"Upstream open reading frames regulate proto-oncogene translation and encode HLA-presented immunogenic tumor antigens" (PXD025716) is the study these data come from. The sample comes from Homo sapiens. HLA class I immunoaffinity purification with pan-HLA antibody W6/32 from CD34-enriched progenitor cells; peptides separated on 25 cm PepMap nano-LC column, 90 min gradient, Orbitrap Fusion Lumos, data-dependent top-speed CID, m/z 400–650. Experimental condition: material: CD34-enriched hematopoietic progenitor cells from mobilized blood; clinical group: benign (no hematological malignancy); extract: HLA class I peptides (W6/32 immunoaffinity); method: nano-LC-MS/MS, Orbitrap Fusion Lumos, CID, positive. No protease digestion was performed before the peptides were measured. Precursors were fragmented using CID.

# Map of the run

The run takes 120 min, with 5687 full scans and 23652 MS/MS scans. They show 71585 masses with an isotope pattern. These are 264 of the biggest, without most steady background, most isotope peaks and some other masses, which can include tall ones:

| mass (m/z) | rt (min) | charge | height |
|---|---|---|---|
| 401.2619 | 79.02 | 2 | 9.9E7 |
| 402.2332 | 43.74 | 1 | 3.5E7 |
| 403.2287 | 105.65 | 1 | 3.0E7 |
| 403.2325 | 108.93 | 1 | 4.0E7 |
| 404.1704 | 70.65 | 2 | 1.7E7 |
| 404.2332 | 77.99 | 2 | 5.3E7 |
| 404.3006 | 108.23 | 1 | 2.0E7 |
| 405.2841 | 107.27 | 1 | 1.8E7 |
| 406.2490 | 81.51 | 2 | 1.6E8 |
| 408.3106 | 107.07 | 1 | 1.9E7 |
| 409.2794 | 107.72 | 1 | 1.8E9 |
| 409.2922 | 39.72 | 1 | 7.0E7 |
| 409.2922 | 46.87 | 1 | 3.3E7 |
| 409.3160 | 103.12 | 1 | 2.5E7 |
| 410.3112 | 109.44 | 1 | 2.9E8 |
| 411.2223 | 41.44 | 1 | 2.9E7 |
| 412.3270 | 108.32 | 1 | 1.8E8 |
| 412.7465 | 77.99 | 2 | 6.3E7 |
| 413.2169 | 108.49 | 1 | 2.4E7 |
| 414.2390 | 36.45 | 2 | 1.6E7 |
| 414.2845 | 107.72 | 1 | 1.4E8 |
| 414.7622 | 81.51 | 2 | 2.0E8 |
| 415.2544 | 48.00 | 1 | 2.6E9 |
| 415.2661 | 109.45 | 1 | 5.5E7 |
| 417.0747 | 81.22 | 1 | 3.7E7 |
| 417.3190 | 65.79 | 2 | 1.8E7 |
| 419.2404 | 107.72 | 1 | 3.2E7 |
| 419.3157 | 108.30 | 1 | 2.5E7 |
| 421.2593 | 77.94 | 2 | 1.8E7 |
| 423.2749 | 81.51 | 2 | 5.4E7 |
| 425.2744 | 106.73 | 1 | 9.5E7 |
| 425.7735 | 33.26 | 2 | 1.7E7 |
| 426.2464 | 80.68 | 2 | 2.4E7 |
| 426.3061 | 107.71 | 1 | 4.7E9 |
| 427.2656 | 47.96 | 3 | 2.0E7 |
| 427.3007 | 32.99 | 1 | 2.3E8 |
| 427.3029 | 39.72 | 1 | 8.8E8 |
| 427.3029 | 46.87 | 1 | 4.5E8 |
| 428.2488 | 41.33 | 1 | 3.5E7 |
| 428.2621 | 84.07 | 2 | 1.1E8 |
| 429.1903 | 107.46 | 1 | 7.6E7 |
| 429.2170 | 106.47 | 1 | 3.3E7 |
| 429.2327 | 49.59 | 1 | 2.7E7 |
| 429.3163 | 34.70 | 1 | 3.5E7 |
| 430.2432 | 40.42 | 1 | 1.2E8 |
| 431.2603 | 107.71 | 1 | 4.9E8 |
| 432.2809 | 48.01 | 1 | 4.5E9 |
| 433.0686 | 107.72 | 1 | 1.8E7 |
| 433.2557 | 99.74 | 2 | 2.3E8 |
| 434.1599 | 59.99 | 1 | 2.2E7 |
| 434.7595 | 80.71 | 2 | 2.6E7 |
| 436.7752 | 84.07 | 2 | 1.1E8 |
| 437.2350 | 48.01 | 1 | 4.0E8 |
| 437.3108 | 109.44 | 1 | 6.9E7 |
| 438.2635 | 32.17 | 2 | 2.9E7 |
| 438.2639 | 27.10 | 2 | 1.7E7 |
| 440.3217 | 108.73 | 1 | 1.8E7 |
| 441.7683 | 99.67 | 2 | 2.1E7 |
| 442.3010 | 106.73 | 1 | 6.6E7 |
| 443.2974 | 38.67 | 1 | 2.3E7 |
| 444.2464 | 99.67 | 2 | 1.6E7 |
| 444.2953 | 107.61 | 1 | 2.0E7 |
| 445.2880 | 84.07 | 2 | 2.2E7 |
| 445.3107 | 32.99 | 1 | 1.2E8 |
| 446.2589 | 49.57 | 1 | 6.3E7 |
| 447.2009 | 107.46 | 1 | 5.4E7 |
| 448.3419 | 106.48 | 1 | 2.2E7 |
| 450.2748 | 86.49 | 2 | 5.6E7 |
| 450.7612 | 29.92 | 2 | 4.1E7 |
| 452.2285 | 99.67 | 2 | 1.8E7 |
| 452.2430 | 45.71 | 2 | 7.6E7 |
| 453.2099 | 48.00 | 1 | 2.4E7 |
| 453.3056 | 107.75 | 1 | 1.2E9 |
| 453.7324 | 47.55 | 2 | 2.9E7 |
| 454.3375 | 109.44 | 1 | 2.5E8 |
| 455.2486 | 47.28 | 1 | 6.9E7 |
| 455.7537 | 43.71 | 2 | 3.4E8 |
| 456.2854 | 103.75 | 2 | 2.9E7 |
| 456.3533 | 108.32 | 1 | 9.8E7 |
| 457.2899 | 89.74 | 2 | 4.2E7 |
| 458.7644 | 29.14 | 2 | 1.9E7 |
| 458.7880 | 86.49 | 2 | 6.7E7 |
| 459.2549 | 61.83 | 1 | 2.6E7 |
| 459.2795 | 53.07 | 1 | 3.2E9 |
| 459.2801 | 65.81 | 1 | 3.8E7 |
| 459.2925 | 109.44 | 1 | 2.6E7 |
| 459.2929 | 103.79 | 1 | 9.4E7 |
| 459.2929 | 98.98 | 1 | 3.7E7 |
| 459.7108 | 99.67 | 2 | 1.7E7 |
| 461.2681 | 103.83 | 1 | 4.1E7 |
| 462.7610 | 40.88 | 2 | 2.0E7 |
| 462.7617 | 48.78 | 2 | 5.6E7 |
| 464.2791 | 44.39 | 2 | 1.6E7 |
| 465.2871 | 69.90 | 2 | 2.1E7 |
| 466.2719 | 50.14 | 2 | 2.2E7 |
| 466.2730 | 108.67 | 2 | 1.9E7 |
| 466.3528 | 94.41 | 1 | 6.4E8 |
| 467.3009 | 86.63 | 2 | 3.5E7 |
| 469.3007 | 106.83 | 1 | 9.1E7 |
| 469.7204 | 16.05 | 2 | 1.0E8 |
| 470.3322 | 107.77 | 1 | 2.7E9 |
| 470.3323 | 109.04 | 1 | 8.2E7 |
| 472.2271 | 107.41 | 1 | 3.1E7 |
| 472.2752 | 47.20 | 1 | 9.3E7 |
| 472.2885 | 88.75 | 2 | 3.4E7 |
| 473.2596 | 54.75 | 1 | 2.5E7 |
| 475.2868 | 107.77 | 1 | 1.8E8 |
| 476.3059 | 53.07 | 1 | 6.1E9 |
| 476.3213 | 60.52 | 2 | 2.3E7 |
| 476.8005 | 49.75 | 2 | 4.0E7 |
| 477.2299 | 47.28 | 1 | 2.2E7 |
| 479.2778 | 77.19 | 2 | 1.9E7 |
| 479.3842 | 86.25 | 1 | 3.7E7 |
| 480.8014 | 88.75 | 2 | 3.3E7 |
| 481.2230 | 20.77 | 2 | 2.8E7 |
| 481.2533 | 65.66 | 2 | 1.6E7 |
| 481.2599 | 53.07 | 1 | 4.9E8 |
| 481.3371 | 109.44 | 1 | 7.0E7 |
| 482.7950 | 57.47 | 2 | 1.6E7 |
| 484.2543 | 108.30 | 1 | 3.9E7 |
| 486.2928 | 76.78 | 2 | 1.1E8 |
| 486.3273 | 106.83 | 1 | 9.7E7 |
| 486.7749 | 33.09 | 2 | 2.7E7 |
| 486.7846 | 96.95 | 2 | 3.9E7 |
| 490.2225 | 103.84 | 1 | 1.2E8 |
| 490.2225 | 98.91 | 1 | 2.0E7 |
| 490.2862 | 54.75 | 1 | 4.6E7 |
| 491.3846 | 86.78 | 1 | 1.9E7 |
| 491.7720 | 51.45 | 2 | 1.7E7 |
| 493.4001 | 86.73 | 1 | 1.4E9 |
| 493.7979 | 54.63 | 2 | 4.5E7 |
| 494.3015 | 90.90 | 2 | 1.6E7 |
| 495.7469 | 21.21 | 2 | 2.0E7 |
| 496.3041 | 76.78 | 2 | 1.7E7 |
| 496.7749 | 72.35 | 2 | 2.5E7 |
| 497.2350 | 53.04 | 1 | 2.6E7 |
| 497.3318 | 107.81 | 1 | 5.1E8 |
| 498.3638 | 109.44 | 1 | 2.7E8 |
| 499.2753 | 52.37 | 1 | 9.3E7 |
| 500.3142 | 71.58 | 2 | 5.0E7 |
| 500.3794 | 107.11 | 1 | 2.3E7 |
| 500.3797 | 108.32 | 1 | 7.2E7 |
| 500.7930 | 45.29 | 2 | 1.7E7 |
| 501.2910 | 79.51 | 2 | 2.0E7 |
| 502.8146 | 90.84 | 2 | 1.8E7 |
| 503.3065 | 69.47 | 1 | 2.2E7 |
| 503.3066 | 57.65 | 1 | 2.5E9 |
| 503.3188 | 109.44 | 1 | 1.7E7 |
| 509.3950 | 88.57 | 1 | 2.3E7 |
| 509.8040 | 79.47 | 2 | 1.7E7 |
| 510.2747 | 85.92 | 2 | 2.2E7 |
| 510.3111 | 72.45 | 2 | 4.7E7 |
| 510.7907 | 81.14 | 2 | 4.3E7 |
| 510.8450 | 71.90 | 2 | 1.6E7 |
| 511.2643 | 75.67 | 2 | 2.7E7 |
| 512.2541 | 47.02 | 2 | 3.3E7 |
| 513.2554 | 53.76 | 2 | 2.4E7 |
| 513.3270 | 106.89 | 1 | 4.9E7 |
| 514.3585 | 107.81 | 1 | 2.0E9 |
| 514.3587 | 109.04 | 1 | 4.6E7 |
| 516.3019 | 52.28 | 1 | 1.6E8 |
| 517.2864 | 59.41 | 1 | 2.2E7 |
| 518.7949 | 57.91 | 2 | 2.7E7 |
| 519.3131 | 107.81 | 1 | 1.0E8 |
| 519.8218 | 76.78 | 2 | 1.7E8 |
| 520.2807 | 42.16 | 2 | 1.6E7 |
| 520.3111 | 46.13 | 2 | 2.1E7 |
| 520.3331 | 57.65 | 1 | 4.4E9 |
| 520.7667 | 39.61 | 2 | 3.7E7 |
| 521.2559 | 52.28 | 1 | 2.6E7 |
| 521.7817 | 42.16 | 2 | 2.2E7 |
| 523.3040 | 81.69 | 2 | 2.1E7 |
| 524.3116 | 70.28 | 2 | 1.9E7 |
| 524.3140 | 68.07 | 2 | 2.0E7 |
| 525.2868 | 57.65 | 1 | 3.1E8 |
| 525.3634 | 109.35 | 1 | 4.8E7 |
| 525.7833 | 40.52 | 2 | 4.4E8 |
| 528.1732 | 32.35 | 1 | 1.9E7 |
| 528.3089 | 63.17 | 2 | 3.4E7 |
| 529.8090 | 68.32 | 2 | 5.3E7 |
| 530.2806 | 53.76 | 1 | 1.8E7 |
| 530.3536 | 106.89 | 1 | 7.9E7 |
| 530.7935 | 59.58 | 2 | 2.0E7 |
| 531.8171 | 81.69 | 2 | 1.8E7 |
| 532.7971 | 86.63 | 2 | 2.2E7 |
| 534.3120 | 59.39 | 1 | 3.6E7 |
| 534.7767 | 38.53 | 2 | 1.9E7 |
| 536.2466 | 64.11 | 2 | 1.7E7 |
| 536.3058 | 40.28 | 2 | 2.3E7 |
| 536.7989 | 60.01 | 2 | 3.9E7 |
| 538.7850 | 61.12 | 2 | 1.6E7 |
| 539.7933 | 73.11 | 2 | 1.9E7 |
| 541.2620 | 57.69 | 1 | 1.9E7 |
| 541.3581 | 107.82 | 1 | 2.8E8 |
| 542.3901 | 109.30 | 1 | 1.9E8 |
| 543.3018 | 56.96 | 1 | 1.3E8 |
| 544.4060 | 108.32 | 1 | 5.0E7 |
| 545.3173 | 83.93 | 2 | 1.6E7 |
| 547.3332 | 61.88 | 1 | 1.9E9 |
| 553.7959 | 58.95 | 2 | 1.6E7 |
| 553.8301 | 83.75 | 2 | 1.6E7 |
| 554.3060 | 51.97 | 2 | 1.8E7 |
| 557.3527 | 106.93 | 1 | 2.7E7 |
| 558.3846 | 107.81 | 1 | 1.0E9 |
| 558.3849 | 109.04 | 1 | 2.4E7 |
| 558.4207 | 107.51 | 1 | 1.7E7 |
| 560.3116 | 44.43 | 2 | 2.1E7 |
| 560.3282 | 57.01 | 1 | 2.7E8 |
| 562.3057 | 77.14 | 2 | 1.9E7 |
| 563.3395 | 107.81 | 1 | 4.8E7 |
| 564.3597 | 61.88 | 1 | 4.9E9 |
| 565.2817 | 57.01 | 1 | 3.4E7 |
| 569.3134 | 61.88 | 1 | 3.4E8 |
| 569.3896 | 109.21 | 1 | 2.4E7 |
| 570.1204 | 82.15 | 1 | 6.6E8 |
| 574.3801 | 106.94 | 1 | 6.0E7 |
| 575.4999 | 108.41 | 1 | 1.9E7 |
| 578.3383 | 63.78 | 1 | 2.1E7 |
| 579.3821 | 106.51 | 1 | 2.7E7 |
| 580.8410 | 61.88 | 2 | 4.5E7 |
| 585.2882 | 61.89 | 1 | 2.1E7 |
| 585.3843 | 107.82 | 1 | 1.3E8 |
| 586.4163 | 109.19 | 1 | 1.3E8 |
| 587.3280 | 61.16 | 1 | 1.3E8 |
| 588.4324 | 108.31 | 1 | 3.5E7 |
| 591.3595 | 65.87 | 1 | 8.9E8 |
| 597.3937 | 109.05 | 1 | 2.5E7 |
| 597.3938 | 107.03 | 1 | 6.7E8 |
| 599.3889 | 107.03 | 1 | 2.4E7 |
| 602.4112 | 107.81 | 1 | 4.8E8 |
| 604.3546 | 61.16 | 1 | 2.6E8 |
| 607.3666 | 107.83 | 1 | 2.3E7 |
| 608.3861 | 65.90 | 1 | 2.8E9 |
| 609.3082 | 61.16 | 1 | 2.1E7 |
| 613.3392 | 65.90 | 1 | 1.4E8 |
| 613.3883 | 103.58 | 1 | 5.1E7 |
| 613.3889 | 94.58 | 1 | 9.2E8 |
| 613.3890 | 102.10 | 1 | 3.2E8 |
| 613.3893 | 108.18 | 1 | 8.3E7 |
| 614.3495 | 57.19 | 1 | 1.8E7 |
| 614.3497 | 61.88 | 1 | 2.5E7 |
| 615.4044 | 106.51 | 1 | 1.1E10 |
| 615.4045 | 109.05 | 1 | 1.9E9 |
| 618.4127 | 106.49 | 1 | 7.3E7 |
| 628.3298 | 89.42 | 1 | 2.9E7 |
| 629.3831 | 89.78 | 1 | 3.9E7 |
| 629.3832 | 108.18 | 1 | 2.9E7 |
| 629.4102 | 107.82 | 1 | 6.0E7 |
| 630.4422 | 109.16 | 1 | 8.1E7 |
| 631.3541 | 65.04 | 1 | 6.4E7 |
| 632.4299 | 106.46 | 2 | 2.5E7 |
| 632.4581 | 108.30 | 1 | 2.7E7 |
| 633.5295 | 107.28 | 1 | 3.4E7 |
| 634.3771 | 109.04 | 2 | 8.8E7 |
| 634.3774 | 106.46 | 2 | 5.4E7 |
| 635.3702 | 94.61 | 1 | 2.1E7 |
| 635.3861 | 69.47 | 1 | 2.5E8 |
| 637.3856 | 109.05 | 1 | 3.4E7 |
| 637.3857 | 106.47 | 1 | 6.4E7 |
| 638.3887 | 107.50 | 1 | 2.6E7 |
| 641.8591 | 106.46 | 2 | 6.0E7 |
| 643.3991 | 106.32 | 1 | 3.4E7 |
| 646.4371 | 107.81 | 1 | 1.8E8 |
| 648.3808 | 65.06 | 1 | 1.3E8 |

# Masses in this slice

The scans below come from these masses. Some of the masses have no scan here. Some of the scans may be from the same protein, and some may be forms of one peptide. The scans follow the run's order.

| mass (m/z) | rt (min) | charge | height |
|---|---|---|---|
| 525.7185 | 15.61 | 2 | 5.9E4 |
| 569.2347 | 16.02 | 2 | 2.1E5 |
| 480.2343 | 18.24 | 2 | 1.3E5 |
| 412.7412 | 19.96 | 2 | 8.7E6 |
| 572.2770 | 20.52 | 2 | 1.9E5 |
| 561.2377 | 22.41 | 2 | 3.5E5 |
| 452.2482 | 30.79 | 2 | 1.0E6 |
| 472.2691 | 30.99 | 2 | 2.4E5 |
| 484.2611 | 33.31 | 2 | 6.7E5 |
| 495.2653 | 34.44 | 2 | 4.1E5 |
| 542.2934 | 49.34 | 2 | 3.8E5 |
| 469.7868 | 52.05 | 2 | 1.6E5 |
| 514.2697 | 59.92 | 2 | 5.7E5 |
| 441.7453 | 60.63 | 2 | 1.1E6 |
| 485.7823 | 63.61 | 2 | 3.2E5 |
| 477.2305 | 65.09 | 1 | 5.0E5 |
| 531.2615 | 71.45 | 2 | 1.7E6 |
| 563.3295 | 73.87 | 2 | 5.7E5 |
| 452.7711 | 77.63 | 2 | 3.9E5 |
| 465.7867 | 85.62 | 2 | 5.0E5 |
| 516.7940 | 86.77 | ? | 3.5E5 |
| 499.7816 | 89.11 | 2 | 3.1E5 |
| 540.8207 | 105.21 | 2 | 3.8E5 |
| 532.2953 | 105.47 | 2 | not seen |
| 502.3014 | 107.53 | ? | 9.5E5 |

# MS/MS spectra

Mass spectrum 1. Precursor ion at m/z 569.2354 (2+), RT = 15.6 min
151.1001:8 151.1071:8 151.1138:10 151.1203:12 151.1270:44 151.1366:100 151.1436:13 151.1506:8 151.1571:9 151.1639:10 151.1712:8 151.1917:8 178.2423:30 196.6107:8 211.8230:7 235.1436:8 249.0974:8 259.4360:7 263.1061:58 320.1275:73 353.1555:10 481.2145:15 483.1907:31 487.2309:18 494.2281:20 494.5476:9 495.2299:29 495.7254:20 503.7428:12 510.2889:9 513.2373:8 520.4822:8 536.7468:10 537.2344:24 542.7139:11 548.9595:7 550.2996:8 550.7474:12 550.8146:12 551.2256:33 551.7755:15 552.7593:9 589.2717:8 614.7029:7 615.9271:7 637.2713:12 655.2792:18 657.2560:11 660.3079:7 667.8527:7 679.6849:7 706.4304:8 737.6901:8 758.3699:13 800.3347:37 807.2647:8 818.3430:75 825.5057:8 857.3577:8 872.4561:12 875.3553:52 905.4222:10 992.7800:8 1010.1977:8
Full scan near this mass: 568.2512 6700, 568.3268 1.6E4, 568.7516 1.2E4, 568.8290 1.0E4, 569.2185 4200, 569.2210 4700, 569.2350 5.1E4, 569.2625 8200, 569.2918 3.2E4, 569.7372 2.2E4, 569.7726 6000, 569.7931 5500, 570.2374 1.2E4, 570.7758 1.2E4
Peak assignments: y2 +PM[Oxidation] 263.1061; y3 +G 320.1275; y4 +Y 483.1907; y6 +SS 657.2560; b3 +SQH 353.1555; b4 +Q 481.2145; b6 +SS 655.2792; b7 +Y 818.3430; b5-NH3 551.2256; b6-H2O 637.2713; b7-H2O 800.3347; b8-H2O 857.3577; prec-CH4SO++ 537.2344
Ranking:
* SQHQSSYGPM[Oxidation] (confidence 99%)
Protein: Heterogeneous nuclear ribonucleoprotein A0 (HNRNPA0, Q13151)

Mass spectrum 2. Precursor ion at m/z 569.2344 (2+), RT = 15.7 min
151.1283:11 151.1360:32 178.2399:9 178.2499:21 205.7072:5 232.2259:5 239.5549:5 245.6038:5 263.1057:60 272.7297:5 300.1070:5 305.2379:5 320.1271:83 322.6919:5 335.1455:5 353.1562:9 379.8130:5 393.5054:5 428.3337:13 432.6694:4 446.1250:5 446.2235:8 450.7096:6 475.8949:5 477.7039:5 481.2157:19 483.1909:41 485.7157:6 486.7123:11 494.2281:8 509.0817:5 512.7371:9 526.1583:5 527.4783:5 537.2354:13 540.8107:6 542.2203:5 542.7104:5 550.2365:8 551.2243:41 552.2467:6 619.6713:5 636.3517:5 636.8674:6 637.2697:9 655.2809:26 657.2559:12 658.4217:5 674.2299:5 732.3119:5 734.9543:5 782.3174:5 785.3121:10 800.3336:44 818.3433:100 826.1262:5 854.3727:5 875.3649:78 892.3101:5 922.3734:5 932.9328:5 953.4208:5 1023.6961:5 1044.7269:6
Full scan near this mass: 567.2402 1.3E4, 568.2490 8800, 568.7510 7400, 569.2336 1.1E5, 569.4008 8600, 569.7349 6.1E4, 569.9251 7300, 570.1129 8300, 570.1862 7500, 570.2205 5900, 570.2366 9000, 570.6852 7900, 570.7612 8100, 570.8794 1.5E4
The same precursor as scan 1 and at about the same time. The peaks in common include scan 1's b3, b4, b6, b7, y2, y3, y4 and y6.
Peak assignments: y2 +PM[Oxidation] 263.1057; y3 +G 320.1271; y4 +Y 483.1909; y6 +SS 657.2559; y7 +Q 785.3121; y8 +H 922.3734; b3 +SQH 353.1562; b4 +Q 481.2157; b6 +SS 655.2809; b7 +Y 818.3433; b8 +G 875.3649; b9++ +P 486.7123; b3-H2O 335.1455; b5-H2O 550.2365; b5-NH3 551.2243; b6-H2O 637.2697; b7-H2O 800.3336; b9-H2O++ 477.7039; prec-CH4SO++ 537.2354
Ranking:
* SQHQSSYGPM[Oxidation] (confidence 99%)
Protein: Heterogeneous nuclear ribonucleoprotein A0 (HNRNPA0, Q13151)

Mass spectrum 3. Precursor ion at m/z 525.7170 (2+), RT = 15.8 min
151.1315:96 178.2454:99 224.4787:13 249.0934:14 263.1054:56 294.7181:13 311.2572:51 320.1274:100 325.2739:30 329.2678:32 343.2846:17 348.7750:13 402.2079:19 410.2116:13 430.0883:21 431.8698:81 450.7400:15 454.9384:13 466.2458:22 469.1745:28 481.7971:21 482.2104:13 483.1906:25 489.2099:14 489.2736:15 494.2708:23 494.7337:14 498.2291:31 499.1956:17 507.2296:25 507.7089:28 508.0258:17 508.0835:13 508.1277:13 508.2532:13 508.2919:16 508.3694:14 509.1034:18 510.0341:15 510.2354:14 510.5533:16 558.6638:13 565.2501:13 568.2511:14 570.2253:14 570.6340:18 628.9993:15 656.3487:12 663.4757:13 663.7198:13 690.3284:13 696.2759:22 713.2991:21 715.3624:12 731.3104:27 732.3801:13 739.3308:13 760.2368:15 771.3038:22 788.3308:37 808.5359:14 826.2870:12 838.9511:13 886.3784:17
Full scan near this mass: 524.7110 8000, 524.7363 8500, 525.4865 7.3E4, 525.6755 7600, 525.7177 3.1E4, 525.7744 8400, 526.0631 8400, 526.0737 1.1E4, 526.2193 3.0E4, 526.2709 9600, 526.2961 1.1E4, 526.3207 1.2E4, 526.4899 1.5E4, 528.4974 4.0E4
Compared with scan 2, this peptide measures about 87.03 Da lighter. The peaks in common include scan 2's y2, y3 and y4. Shifted by that mass: scan 2's b6 to 568.2511 (b5 here), b7 to 731.3104 (b6 here), b8 to 788.3308 (b7 here), y6 to 570.2253 (y5 here).
Peak assignments: y2 +PM[Oxidation] 263.1054; y3 +G 320.1274; y4 +Y 483.1906; y5 +S 570.2253; b5 568.2511; b6 +Y 731.3104; b7 +G 788.3308; b6-H2O 713.2991; b7-NH3 771.3038
Ranking:
* QHQSSYGPM[Oxidation] (confidence 95%)
Protein: Heterogeneous nuclear ribonucleoprotein A0 (HNRNPA0, Q13151)

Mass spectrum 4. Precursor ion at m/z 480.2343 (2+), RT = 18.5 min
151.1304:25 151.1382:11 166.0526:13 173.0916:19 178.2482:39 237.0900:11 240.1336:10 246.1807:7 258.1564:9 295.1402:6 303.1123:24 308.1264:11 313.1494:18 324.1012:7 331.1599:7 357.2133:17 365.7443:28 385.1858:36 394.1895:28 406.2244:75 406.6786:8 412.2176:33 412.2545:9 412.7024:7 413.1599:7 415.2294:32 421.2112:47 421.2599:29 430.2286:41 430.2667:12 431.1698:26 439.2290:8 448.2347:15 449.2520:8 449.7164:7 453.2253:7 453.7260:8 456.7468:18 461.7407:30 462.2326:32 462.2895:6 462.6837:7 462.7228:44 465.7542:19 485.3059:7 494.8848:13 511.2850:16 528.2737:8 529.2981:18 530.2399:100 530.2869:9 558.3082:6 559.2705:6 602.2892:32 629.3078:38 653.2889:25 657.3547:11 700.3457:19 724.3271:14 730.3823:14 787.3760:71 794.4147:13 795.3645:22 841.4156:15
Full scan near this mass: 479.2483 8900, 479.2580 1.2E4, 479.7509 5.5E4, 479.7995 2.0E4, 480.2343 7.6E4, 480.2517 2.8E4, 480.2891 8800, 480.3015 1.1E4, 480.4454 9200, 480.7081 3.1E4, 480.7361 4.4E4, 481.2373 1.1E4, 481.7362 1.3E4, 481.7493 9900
Peak assignments: y1 +M[Oxidation] 166.0526; y2 +H 303.1123; y3 +Q 431.1698; y4 +V 530.2399; y5 +V 629.3078; y6 +A 700.3457; y7 +S 787.3760; y7++ 394.1895; b2 +TA 173.0916; b4 +SA 331.1599; b5 +V 430.2286; b6 +V 529.2981; b7 +Q 657.3547; b8 +H 794.4147; y3-H2O 413.1599; y7-H2O++ 385.1858; b4-H2O 313.1494; b5-H2O 412.2176; b6-H2O 511.2850; prec-CH4SO++ 448.2347; SAVV internal 357.2133
Ranking:
* TASAVVQHM[Oxidation] (confidence 99%)
Protein: Splicing factor 3B subunit 1 (SF3B1, O75533)

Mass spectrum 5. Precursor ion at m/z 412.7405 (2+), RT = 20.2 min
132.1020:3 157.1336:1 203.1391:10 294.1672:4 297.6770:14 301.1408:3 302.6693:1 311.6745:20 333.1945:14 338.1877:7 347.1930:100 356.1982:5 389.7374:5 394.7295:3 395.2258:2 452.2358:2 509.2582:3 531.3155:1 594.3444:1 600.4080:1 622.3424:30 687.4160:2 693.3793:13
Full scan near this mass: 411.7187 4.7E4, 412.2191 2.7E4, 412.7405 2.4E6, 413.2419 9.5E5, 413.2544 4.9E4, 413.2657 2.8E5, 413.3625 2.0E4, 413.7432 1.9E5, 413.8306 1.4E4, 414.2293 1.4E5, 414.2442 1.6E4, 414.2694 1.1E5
Peak assignments: y1 +L 132.1020; y2 +A 203.1391; y6 531.3155; y7 +R 687.4160; b2 +HR 294.1672; b4 +GT 452.2358; b5 +G 509.2582; b6 +I 622.3424; b6++ 311.6745; b7 +A 693.3793; b7++ 347.1930; b6-H2O++ 302.6693; b7-H2O++ 338.1877; a6 594.3444
Ranking:
* HRGTGIAL (confidence 90%)
* HRAKEAL (confidence 5%)
The evidence is split between these peptides.
Protein: Succinate dehydrogenase cytochrome b560 subunit, mitochondrial (SDHC, Q99643)

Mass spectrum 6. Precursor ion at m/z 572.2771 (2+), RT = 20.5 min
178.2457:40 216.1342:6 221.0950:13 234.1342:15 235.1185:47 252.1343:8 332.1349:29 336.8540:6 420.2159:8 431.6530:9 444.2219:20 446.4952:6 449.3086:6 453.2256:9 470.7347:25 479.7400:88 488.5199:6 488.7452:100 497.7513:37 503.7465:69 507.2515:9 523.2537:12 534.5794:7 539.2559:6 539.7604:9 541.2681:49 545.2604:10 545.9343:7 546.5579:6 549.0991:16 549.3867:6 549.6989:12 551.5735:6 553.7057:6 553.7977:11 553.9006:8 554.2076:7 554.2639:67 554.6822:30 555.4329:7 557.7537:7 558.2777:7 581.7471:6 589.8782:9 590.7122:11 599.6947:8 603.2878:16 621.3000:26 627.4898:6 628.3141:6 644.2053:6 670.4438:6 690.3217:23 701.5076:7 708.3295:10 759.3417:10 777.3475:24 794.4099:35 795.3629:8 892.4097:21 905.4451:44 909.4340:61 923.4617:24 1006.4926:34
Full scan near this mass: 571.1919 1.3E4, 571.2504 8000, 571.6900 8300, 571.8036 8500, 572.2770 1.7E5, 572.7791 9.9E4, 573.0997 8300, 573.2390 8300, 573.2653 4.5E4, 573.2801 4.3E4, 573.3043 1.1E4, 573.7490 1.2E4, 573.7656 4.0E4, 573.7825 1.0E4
Peak assignments: y2 +AM 221.0950; y5 +SSK 523.2537; y8 +TGI 794.4099; y9 +D 909.4340; y10 +P 1006.4926; y10++ 503.7465; b2 +HP 235.1185; b6 621.3000; b7 +S 708.3295; b8 +S 795.3629; b9 +K 923.4617; b10++ +A 497.7513; y9-NH3 892.4097; b3-H2O 332.1349; b6-H2O 603.2878; b7-H2O 690.3217; b8-H2O 777.3475; b9-H2O 905.4451; b9-H2O++ 453.2256; b10-H2O++ 488.7452; SK internal 216.1342
Ranking:
* HPDTGISSKAM (confidence 99%)
Protein: Histone H2B type 1-C/E/F/G/I (H2BC4, P62807) (or a close relative)

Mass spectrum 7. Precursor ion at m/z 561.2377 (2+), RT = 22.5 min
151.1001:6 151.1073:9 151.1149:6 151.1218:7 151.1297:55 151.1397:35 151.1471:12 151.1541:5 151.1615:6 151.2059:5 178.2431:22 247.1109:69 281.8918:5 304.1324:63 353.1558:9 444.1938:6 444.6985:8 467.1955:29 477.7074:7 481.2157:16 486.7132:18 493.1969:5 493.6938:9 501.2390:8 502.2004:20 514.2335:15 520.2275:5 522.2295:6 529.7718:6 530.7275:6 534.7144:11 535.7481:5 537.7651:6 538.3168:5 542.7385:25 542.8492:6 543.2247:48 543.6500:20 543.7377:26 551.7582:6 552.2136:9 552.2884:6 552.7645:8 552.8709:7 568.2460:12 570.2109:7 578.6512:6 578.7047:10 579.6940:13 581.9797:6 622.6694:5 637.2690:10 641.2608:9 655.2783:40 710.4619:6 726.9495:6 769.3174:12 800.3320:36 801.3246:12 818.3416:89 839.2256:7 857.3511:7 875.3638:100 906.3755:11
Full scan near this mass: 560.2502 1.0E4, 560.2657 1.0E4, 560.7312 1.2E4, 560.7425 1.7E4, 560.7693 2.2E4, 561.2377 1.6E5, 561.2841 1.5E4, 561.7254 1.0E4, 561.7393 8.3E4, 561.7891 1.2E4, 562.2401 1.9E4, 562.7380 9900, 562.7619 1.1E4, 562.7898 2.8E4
Compared with scan 2, the neutral mass is about 15.99 Da lighter. Shared peaks include scan 2's b3, b4, b6, b7, b8 and b9++. Shifted by that mass: scan 2's y2 to 247.1109, y3 to 304.1324, y4 to 467.1955, y6 to 641.2608, y7 to 769.3174.
Peak assignments: y2 +PM 247.1109; y3 +G 304.1324; y4 +Y 467.1955; y6 +SS 641.2608; y7 +Q 769.3174; y8 +H 906.3755; b3 +SQH 353.1558; b4 +Q 481.2157; b5 +S 568.2460; b6 +S 655.2783; b7 +Y 818.3416; b8 +G 875.3638; b9++ +P 486.7132; b6-H2O 637.2690; b7-H2O 800.3320; b8-H2O 857.3511; b9-H2O++ 477.7074
Ranking:
* SQHQSSYGPM (confidence 99%)
Protein: Heterogeneous nuclear ribonucleoprotein A0 (HNRNPA0, Q13151)

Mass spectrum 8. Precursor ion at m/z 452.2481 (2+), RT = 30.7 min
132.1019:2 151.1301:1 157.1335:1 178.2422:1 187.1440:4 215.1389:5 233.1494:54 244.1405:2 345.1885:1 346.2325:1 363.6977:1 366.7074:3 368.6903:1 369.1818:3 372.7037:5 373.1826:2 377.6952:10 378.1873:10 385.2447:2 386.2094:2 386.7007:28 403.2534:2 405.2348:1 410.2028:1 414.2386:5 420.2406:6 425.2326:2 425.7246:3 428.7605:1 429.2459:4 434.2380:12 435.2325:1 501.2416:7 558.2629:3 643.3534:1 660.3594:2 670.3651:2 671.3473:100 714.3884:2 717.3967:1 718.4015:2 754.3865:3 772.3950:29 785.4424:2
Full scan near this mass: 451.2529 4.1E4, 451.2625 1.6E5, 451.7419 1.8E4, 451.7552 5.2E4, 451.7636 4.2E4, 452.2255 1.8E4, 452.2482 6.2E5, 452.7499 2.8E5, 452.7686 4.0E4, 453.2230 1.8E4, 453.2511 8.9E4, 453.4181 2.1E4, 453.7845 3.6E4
Peak assignments: y1 +L 132.1019; y2 +T 233.1494; y3 +I 346.2325; y4 +G 403.2534; y6 +EQ 660.3594; b2 +SR 244.1405; b3 +E 373.1826; b4 +Q 501.2416; b5 +G 558.2629; b6 +I 671.3473; b7 +T 772.3950; b7++ 386.7007; y2-H2O 215.1389; y4-H2O 385.2447; b7-H2O 754.3865; b7-H2O++ 377.6952; b7-NH3++ 378.1873; a3 345.1885; a6 643.3534
Ranking:
* SREQGITL (confidence 99%)
Protein: Mitotic spindle assembly checkpoint protein MAD2A (MAD2L1, Q13257)

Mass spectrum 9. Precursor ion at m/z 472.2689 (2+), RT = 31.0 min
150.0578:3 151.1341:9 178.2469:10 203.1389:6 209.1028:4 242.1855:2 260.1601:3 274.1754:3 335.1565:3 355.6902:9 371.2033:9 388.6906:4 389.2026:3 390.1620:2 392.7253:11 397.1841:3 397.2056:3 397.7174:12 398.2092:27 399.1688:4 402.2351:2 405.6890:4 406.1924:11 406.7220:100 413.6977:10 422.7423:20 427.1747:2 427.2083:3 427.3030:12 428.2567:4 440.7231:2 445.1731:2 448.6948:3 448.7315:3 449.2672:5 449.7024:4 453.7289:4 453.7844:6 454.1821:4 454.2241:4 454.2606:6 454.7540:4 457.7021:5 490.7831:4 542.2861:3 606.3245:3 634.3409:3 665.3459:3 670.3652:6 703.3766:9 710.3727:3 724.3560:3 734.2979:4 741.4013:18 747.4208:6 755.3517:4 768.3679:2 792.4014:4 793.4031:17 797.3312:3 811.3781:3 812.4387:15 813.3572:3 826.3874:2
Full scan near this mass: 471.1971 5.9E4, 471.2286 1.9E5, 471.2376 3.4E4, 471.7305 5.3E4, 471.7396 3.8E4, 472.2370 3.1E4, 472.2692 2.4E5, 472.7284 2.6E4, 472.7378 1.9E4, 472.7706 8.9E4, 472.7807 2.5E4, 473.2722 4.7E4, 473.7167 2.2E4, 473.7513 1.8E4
Peak assignments: y2 +AL 203.1389; y3 +A 274.1754; b5 670.3652; b6 +A 741.4013; b6++ 371.2033; b7 +A 812.4387; b7++ 406.7220; b3-NH3 397.1841; b7-H2O++ 397.7174; b7-NH3++ 398.2092
Ranking:
* REQQKAAL (confidence 45%)
* NRLSAQAAL (confidence 15%)
The evidence is split between these peptides.

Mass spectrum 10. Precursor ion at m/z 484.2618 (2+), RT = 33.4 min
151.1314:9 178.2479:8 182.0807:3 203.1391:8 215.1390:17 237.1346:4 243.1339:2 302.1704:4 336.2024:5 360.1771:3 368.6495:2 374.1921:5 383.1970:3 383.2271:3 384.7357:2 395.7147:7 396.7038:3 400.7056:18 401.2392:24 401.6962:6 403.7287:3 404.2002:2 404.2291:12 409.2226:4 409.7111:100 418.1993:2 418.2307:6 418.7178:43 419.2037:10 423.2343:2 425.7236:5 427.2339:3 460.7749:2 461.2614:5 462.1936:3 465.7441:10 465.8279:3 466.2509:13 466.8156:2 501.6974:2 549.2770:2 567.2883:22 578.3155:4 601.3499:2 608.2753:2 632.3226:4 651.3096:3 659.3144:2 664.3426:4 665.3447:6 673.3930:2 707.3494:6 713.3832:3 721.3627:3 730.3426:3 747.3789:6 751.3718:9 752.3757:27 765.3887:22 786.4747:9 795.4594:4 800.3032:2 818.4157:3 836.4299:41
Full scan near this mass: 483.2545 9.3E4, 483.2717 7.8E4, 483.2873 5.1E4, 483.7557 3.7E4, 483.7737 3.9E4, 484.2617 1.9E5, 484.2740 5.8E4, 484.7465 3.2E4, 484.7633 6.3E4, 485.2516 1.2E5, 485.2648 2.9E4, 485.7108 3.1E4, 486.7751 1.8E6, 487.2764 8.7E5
Peak assignments: y2 +AL 203.1391; y4 +PT 401.2392; y7 +SGS 632.3226; b2 +VH 237.1346; b3 +V 336.2024; b4 +S 423.2343; b6 +GS 567.2883; b7 +P 664.3426; b8 +T 765.3887; b8++ 383.1970; b9 +A 836.4299; b9++ 418.7178; y4-H2O 383.2271; y8-H2O 713.3832; y9-H2O++ 425.7236; b6-H2O 549.2770; b8-H2O 747.3789; b8-H2O++ 374.1921; b9-H2O 818.4157; b9-H2O++ 409.7111
Ranking:
* VHVSGSPTAL (confidence 99%)
Protein: Transcriptional regulator QRICH1 (QRICH1, Q2TAL8)

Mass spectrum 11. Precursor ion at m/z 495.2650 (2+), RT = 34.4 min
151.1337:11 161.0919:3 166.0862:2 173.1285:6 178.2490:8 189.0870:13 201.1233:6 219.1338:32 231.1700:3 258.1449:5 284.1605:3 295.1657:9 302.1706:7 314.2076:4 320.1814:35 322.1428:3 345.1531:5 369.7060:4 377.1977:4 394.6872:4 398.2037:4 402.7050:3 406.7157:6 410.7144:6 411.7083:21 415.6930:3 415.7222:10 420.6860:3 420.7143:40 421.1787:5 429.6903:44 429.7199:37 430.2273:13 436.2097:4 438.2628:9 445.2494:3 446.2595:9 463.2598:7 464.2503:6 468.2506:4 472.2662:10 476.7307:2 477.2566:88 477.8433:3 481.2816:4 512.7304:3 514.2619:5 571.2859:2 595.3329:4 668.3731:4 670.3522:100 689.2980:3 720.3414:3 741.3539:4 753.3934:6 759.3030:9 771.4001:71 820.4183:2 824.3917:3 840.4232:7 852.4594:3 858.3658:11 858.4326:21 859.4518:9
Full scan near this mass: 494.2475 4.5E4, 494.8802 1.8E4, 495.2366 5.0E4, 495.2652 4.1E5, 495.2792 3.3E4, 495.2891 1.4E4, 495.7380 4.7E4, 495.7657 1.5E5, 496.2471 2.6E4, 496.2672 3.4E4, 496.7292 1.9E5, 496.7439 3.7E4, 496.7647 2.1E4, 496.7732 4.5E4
Peak assignments: y2 +SL 219.1338; y3 +T 320.1814; y7 720.3414; b4 514.2619; b5 +G 571.2859; b6 +V 670.3522; b7 +T 771.4001; b8 +S 858.4326; b8++ 429.7199; y2-H2O 201.1233; y3-H2O 302.1706; b7-H2O 753.3934; b7-H2O++ 377.1977; b8-H2O 840.4232; b8-H2O++ 420.7143; TS-CO internal 161.0919; TS internal 189.0870; GVT internal 258.1449
Ranking:
* IRDEGVTSL (confidence 99%)
Protein: Mitochondrial carnitine/acylcarnitine carrier protein (SLC25A20, O43772)

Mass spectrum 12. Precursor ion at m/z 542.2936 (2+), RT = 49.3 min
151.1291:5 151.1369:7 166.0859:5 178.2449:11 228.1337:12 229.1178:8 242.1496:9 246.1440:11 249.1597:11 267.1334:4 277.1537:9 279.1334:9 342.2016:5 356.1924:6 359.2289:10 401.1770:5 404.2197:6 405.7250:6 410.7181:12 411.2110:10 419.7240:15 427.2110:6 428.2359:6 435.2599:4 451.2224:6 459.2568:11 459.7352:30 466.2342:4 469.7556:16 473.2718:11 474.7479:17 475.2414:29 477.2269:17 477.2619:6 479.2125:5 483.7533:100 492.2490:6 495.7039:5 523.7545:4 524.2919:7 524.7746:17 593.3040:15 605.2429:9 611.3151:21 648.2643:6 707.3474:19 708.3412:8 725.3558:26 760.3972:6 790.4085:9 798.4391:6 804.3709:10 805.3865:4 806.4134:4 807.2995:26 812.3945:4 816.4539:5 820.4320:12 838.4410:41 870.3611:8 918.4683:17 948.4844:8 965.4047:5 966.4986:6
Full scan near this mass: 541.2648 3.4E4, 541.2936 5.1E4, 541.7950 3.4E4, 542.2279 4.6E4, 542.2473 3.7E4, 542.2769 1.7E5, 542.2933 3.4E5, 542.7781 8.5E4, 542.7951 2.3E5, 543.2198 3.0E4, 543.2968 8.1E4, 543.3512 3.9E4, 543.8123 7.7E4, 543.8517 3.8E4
Peak assignments: y2 +QV 246.1440; y3 +L 359.2289; y4 +N 473.2718; y7 +DPI 798.4391; b3 +ERD 401.1770; b5 +PI 611.3151; b6 +N 725.3558; b7 +L 838.4410; b7++ 419.7240; b8 +Q 966.4986; b8++ 483.7533; y2-H2O 228.1337; y2-NH3 229.1178; y3-NH3 342.2016; b5-H2O 593.3040; b6-H2O 707.3474; b7-H2O 820.4320; b7-H2O++ 410.7181; b7-NH3++ 411.2110; b8-H2O 948.4844; b8-H2O++ 474.7479; b8-NH3++ 475.2414; LQ internal 242.1496; NLQ internal 356.1924
Ranking:
* ERDPINLQV (confidence 99%)
Protein: Cytohesin-4 (CYTH4, Q9UIA0)

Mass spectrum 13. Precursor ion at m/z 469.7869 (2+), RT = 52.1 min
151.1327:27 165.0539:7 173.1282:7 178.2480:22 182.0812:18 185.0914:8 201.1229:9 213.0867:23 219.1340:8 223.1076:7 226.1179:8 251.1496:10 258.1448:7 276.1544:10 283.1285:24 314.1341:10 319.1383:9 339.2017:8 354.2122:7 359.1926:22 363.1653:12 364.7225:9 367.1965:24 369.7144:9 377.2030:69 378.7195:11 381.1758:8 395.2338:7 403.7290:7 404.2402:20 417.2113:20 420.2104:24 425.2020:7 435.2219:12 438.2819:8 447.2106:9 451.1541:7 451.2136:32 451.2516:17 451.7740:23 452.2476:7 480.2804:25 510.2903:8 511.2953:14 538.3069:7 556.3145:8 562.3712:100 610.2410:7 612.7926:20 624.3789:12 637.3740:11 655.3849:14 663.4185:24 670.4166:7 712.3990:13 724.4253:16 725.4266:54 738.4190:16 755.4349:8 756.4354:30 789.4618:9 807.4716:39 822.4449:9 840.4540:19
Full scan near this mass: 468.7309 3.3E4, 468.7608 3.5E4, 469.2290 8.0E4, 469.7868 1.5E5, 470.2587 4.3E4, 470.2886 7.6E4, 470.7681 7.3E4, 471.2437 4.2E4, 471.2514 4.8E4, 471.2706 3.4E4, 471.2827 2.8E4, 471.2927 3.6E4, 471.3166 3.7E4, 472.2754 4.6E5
Peak assignments: y2 +SL 219.1340; y3 +G 276.1544; y4 +T 377.2030; b2 +IH 251.1496; b5 +VLV 562.3712; b6 +T 663.4185; b8 +GS 807.4716; b8++ 404.2402; y2-H2O 201.1229; y3-H2O 258.1448; y4-H2O 359.1926; y7-H2O 670.4166; b8-H2O 789.4618; b8-H2O++ 395.2338
Ranking:
* IHVLVTGSL (confidence 99%)
Protein: Folylpolyglutamate synthase, mitochondrial (FPGS, Q05932)

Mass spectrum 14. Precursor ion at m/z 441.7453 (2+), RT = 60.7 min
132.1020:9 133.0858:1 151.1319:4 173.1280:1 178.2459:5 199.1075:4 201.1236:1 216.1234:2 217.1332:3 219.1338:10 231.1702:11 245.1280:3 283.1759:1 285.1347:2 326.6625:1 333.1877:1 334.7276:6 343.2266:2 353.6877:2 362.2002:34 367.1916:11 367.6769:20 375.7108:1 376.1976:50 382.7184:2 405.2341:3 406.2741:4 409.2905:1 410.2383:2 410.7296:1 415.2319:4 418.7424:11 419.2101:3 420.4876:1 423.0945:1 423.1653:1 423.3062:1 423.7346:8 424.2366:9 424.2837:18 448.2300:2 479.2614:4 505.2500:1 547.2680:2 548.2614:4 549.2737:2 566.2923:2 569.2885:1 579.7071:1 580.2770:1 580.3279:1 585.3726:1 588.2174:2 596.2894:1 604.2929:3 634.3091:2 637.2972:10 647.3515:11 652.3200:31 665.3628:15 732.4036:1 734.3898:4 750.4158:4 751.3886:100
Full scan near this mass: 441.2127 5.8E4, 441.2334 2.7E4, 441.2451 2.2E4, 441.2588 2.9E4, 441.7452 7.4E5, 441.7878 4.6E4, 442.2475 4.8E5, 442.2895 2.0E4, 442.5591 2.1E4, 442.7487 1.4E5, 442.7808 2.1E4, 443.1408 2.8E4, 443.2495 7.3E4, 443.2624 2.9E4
Peak assignments: y1 +L 132.1020; y2 +V 231.1702; b4 448.2300; b5 +G 505.2500; b6 +F 652.3200; b6++ 326.6625; b7 +V 751.3886; b7++ 376.1976; b6-H2O 634.3091; b7-H2O++ 367.1916
Ranking:
* SRGFGFVL (confidence 99%)
Protein: Heterogeneous nuclear ribonucleoprotein D-like (HNRNPDL, O14979) (or a close relative)
Apparently also in the isolation window: DHLLSVSL/2 at m/z 442.25, with y2 219.1338; y4 405.2341; b4 479.2614; b5 566.2923; b6 665.3628

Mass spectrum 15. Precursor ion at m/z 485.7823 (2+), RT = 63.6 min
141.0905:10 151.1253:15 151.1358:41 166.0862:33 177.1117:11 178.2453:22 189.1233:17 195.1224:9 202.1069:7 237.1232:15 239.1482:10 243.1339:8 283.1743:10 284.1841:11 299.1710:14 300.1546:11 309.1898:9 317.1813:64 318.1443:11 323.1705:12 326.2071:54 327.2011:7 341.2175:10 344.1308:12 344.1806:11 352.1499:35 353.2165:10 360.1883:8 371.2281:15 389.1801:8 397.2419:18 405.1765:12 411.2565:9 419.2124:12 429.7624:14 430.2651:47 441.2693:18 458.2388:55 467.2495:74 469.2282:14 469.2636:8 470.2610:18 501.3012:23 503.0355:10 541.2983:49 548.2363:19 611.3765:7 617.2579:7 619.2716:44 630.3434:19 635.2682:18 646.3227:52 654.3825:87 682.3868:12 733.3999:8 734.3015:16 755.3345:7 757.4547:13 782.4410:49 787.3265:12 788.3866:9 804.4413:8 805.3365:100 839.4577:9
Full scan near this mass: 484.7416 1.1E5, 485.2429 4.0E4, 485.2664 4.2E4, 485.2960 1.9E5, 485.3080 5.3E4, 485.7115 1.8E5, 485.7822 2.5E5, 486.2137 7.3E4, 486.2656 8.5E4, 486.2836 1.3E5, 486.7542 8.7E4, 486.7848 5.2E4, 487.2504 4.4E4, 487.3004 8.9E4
Peak assignments: y2 +GL 189.1233; y3 +Q 317.1813; y4 +L 430.2651; y5 +A 501.3012; y6 +E 630.3434; b3 +VLQ 341.2175; b4 +E 470.2610; b5 +A 541.2983; b6 +L 654.3825; b7 +Q 782.4410; b8 +G 839.4577; y3-H2O 299.1710; y3-NH3 300.1546
Ranking:
* VLQEALQGL (confidence 99%)
Protein: Tyrosine-protein kinase Fes/Fps (FES, P07332)
Apparently also in the isolation window: TSFPDADAF/2 at m/z 485.71, with y1 166.0862; y2 237.1232; y3 352.1499; b5 548.2363; b6 619.2716; y6 635.2682; b7 734.3015; b8 805.3365

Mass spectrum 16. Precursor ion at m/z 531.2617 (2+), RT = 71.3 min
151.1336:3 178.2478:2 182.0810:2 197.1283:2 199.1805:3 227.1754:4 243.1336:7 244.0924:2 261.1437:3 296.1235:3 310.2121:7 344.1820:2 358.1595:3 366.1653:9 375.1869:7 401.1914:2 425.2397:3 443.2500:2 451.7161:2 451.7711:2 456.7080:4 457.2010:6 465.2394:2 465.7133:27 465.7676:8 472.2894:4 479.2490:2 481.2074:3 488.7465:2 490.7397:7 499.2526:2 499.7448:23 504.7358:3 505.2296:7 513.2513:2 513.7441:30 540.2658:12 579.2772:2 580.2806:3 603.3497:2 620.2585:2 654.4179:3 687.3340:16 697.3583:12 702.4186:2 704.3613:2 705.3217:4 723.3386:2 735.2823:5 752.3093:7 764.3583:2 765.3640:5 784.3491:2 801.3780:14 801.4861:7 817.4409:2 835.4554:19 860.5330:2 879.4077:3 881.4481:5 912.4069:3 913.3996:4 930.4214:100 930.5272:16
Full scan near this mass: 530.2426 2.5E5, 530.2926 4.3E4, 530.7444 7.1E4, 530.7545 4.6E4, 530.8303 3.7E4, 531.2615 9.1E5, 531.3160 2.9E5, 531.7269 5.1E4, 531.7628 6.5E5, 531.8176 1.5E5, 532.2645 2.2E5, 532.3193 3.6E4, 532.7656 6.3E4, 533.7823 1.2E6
Peak assignments: y2 +EL 261.1437; y3 +N 375.1869; y6 +DDF 752.3093; b3 +LPV 310.2121; b4 +D 425.2397; b5 +D 540.2658; b6 +F 687.3340; b7 +N 801.3780; b8 +E 930.4214; y2-H2O 243.1336; y3-NH3 358.1595; y4-NH3 505.2296; y5-NH3 620.2585; y6-NH3 735.2823; b7-NH3 784.3491; b8-H2O 912.4069; b8-NH3 913.3996; PV internal 197.1283; NE internal 244.0924
Ranking:
* LPVDDFNEL (confidence 95%)
Protein: Transcription factor NF-E2 45 kDa subunit (NFE2, Q16621)

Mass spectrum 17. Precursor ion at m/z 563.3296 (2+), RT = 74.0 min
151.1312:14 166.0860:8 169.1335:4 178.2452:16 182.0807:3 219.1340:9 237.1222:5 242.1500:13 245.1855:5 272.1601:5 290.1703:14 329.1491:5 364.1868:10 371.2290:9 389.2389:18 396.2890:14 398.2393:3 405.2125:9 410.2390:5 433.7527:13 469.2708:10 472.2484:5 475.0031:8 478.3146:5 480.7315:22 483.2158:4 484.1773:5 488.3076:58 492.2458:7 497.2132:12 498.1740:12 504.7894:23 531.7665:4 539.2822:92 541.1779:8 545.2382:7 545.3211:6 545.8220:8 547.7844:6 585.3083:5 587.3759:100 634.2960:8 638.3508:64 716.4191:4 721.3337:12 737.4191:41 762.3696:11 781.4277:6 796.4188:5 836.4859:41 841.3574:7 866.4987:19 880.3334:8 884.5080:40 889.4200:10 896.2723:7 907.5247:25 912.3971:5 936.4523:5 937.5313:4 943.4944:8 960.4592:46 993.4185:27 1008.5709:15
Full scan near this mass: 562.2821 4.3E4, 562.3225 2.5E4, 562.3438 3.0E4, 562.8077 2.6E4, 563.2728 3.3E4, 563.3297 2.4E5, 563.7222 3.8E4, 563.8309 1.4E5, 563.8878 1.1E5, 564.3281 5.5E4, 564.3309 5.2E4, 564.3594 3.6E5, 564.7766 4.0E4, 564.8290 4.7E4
Peak assignments: y2 +TV 219.1340; y3 +A 290.1703; y4 +V 389.2389; y5 +V 488.3076; y6 +V 587.3759; y7 +E 716.4191; y9 +PA 884.5080; b3 +GLA 242.1500; b5 +PA 410.2390; b6 +E 539.2822; b7 +V 638.3508; b8 +V 737.4191; b9 +V 836.4859; b10 +A 907.5247; b11 +T 1008.5709; y3-H2O 272.1601; y4-H2O 371.2290; y9-H2O 866.4987; y10-H2O 937.5313
Ranking:
* GLAPAEVVVATV (confidence 99%)
Protein: Myocardin-related transcription factor A (MRTFA, Q969V6)

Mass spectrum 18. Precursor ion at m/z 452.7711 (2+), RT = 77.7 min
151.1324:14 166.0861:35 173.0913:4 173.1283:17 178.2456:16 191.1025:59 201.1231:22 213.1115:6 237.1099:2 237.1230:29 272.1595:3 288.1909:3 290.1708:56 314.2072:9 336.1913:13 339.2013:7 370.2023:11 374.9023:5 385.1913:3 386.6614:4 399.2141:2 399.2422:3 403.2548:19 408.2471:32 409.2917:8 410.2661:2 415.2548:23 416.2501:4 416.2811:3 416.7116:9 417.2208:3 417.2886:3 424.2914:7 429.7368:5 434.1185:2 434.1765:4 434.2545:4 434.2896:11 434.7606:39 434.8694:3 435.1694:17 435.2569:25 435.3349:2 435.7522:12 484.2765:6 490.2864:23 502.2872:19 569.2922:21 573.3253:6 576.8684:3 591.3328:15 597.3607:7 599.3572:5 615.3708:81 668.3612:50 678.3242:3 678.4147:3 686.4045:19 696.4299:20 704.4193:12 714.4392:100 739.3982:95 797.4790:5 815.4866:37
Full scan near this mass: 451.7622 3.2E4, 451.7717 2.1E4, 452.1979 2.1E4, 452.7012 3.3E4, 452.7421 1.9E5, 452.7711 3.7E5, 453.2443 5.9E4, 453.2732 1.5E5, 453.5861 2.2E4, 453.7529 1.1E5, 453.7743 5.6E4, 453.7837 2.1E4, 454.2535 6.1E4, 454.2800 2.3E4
Peak assignments: y2 +TA 191.1025; y3 +V 290.1708; y4 +L 403.2548; y5 +S 490.2864; y6 +T 591.3328; y7 +L 704.4193; b2 +SL 201.1231; b3 +L 314.2072; b4 +T 415.2548; b5 +S 502.2872; b6 +L 615.3708; b7 +V 714.4392; b8 +T 815.4866; y2-H2O 173.0913; y3-H2O 272.1595; y6-H2O 573.3253; y7-H2O 686.4045; b5-H2O 484.2765; b6-H2O 597.3607; b7-H2O 696.4299; b8-H2O 797.4790; a2 173.1283
Ranking:
* SLLTSLVTA (confidence 99%)
Protein: Zinc finger ZZ-type and EF-hand domain-containing protein 1 (ZZEF1, O43149)
Apparently also in the isolation window: DPGSVIVAF/2 at m/z 452.74, with y1 166.0861; y2 237.1230; y3 336.1913; b6 569.2922; b7 668.3612; b8 739.3982

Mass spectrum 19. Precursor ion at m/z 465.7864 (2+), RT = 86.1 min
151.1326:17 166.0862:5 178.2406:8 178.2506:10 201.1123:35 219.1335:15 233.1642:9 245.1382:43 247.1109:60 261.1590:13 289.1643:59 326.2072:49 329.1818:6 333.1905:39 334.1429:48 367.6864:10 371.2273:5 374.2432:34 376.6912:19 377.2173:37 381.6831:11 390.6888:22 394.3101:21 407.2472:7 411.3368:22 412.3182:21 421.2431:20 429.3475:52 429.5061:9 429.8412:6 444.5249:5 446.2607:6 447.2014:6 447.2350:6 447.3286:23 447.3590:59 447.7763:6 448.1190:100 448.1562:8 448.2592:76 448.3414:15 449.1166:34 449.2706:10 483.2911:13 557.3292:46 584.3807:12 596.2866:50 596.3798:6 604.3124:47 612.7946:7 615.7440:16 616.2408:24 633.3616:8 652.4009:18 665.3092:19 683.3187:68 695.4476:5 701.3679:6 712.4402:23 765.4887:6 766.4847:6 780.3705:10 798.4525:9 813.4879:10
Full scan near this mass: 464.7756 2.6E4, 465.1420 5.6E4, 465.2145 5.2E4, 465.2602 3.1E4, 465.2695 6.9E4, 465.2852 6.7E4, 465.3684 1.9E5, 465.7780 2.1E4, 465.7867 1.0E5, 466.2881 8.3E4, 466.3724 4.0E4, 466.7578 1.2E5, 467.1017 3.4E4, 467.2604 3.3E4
Peak assignments: y2 +TV 219.1335; y6 557.3292; b2 +FI 261.1590; b3 +L 374.2432; b5 +PI 584.3807; b7 +GA 712.4402; b8 +T 813.4879; y4-H2O 329.1818; y7-H2O 652.4009; y8-H2O 765.4887; a2 233.1642
Ranking:
* FILPIGATV (confidence 90%)
Protein: Neutral amino acid transporter B(0) (SLC1A5, Q15758) (or a close relative)
Apparently also in the isolation window: FPGFFSPM/2 at m/z 465.21, with y2 247.1109; y3 334.1429; b5 596.2866; b6 683.3187; b7 780.3705

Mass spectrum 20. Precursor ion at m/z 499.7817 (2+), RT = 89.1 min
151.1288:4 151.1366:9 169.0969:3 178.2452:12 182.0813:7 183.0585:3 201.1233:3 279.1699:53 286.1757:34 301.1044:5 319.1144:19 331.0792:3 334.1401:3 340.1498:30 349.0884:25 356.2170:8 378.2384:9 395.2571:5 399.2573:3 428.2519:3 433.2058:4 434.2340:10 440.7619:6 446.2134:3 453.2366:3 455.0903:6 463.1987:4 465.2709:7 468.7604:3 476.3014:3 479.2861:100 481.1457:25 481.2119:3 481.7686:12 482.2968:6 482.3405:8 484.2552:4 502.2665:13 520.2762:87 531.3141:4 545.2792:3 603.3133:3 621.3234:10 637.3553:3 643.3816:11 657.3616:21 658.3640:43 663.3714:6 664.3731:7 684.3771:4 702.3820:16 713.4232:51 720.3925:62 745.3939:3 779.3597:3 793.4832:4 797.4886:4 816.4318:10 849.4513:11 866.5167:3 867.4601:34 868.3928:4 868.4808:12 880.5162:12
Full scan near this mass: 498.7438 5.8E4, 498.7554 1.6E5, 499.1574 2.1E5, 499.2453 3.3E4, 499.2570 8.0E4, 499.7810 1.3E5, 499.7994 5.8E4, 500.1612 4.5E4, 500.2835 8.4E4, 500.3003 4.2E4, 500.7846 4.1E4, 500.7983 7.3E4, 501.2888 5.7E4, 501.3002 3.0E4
Peak assignments: y2 +FL 279.1699; y3 +V 378.2384; y4 +T 479.2861; y6 +GT 637.3553; b5 520.2762; b6 +T 621.3234; b7 +V 720.3925; b8 +F 867.4601; b5-H2O 502.2665; b6-H2O 603.3133; b7-H2O 702.3820; b8-H2O 849.4513; TV internal 201.1233
Ranking:
* FTLGTTVFL (confidence 99%)
Protein: NADH dehydrogenase [ubiquinone] 1 subunit C1, mitochondrial (NDUFC1, O43677)

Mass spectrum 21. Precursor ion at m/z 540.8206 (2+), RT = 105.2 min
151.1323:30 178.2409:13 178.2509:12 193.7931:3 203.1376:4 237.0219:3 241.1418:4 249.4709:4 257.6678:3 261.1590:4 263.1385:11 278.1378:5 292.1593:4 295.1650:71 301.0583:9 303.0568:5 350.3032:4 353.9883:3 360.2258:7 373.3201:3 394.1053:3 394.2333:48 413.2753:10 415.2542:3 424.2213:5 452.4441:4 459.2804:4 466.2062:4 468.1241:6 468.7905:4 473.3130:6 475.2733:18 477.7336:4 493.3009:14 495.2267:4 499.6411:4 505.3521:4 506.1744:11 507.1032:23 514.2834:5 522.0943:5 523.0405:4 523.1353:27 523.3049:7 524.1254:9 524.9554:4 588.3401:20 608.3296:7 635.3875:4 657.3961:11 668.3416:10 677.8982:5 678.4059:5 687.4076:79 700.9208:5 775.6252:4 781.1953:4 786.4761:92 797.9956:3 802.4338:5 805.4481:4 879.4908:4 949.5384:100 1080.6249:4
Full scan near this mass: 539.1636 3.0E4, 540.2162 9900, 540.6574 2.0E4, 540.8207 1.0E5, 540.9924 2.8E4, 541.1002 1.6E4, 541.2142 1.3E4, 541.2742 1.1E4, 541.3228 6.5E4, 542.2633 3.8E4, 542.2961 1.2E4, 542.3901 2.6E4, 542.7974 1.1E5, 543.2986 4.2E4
Peak assignments: y2 +YL 295.1650; y3 +V 394.2333; y4 +V 493.3009; y5 +D 608.3296; b2 +FL 261.1590; b3 +V 360.2258; b4 +L 473.3130; b5 +D 588.3401; b6 +V 687.4076; b7 +V 786.4761; b8 +Y 949.5384; VY internal 263.1385
Ranking:
* FLVLDVVYL (confidence 99%)
Protein: Apolipoprotein L1 (APOL1, O14791)

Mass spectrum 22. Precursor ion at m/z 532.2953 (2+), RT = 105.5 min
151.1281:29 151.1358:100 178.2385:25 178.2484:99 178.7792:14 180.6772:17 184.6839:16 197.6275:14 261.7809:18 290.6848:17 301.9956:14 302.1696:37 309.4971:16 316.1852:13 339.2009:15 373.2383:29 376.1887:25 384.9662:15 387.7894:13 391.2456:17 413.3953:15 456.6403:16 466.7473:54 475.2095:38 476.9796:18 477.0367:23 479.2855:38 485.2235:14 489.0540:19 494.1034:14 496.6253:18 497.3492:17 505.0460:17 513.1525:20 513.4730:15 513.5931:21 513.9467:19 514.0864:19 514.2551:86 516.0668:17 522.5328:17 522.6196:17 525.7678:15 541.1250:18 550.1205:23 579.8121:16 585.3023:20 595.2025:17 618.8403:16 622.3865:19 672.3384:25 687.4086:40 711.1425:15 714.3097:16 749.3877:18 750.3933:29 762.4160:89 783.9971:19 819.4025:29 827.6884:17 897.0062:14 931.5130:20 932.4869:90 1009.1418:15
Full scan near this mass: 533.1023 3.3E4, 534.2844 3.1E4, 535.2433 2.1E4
Peak assignments: y4 479.2855; y6 +PW 762.4160; b3 +TLS 302.1696; b5 +PW 585.3023; b6 +S 672.3384; b7 +F 819.4025; b8 +L 932.4869
Ranking:
* TLSPWSFLI (confidence 98%)
Protein: UL16-binding protein 3 (ULBP3, Q9BZM4)

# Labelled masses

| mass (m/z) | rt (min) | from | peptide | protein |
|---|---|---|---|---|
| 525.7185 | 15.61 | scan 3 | QHQSSYGPM[Oxidation] | HNRNPA0 |
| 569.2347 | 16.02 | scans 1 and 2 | SQHQSSYGPM[Oxidation] | HNRNPA0 |
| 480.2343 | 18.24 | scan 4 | TASAVVQHM[Oxidation] | SF3B1 |
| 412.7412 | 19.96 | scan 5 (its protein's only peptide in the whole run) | HRGTGIAL | SDHC (rests on one peptide) |
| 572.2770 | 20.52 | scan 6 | HPDTGISSKAM | H2BC4 (or a close relative) |
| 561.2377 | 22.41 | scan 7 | SQHQSSYGPM | HNRNPA0 |
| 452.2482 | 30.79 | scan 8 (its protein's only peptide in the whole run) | SREQGITL | MAD2L1 (rests on one peptide) |
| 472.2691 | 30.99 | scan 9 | REQQKAAL (only a guess) | - |
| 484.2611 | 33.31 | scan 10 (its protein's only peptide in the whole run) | VHVSGSPTAL | QRICH1 (rests on one peptide) |
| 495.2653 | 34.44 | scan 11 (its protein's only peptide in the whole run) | IRDEGVTSL | SLC25A20 (rests on one peptide) |
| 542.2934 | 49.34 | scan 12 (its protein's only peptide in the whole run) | ERDPINLQV | CYTH4 (rests on one peptide) |
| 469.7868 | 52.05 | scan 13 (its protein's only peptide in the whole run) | IHVLVTGSL | FPGS (rests on one peptide) |
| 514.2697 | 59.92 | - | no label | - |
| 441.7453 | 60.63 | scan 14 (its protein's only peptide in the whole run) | SRGFGFVL | HNRNPDL (or a close relative) (rests on one peptide) |
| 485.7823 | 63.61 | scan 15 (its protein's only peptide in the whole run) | VLQEALQGL | FES (rests on one peptide) |
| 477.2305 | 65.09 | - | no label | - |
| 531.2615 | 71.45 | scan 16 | LPVDDFNEL | NFE2 |
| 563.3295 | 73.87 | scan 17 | GLAPAEVVVATV | MRTFA |
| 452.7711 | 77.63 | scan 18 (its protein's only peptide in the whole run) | SLLTSLVTA | ZZEF1 (rests on one peptide) |
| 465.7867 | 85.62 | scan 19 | FILPIGATV | SLC1A5 (or a close relative) |
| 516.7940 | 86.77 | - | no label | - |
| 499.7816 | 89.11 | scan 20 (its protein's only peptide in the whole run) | FTLGTTVFL | NDUFC1 (rests on one peptide) |
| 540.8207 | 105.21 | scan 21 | FLVLDVVYL | APOL1 |
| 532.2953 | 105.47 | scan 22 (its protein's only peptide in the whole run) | TLSPWSFLI | ULBP3 (rests on one peptide) |
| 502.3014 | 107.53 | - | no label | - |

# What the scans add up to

- Scans 1, 2, 3 and 7: 2 peptides of Heterogeneous nuclear ribonucleoprotein A0 (HNRNPA0, Q13151). These scans cover residues 259-268 of its 305 residues.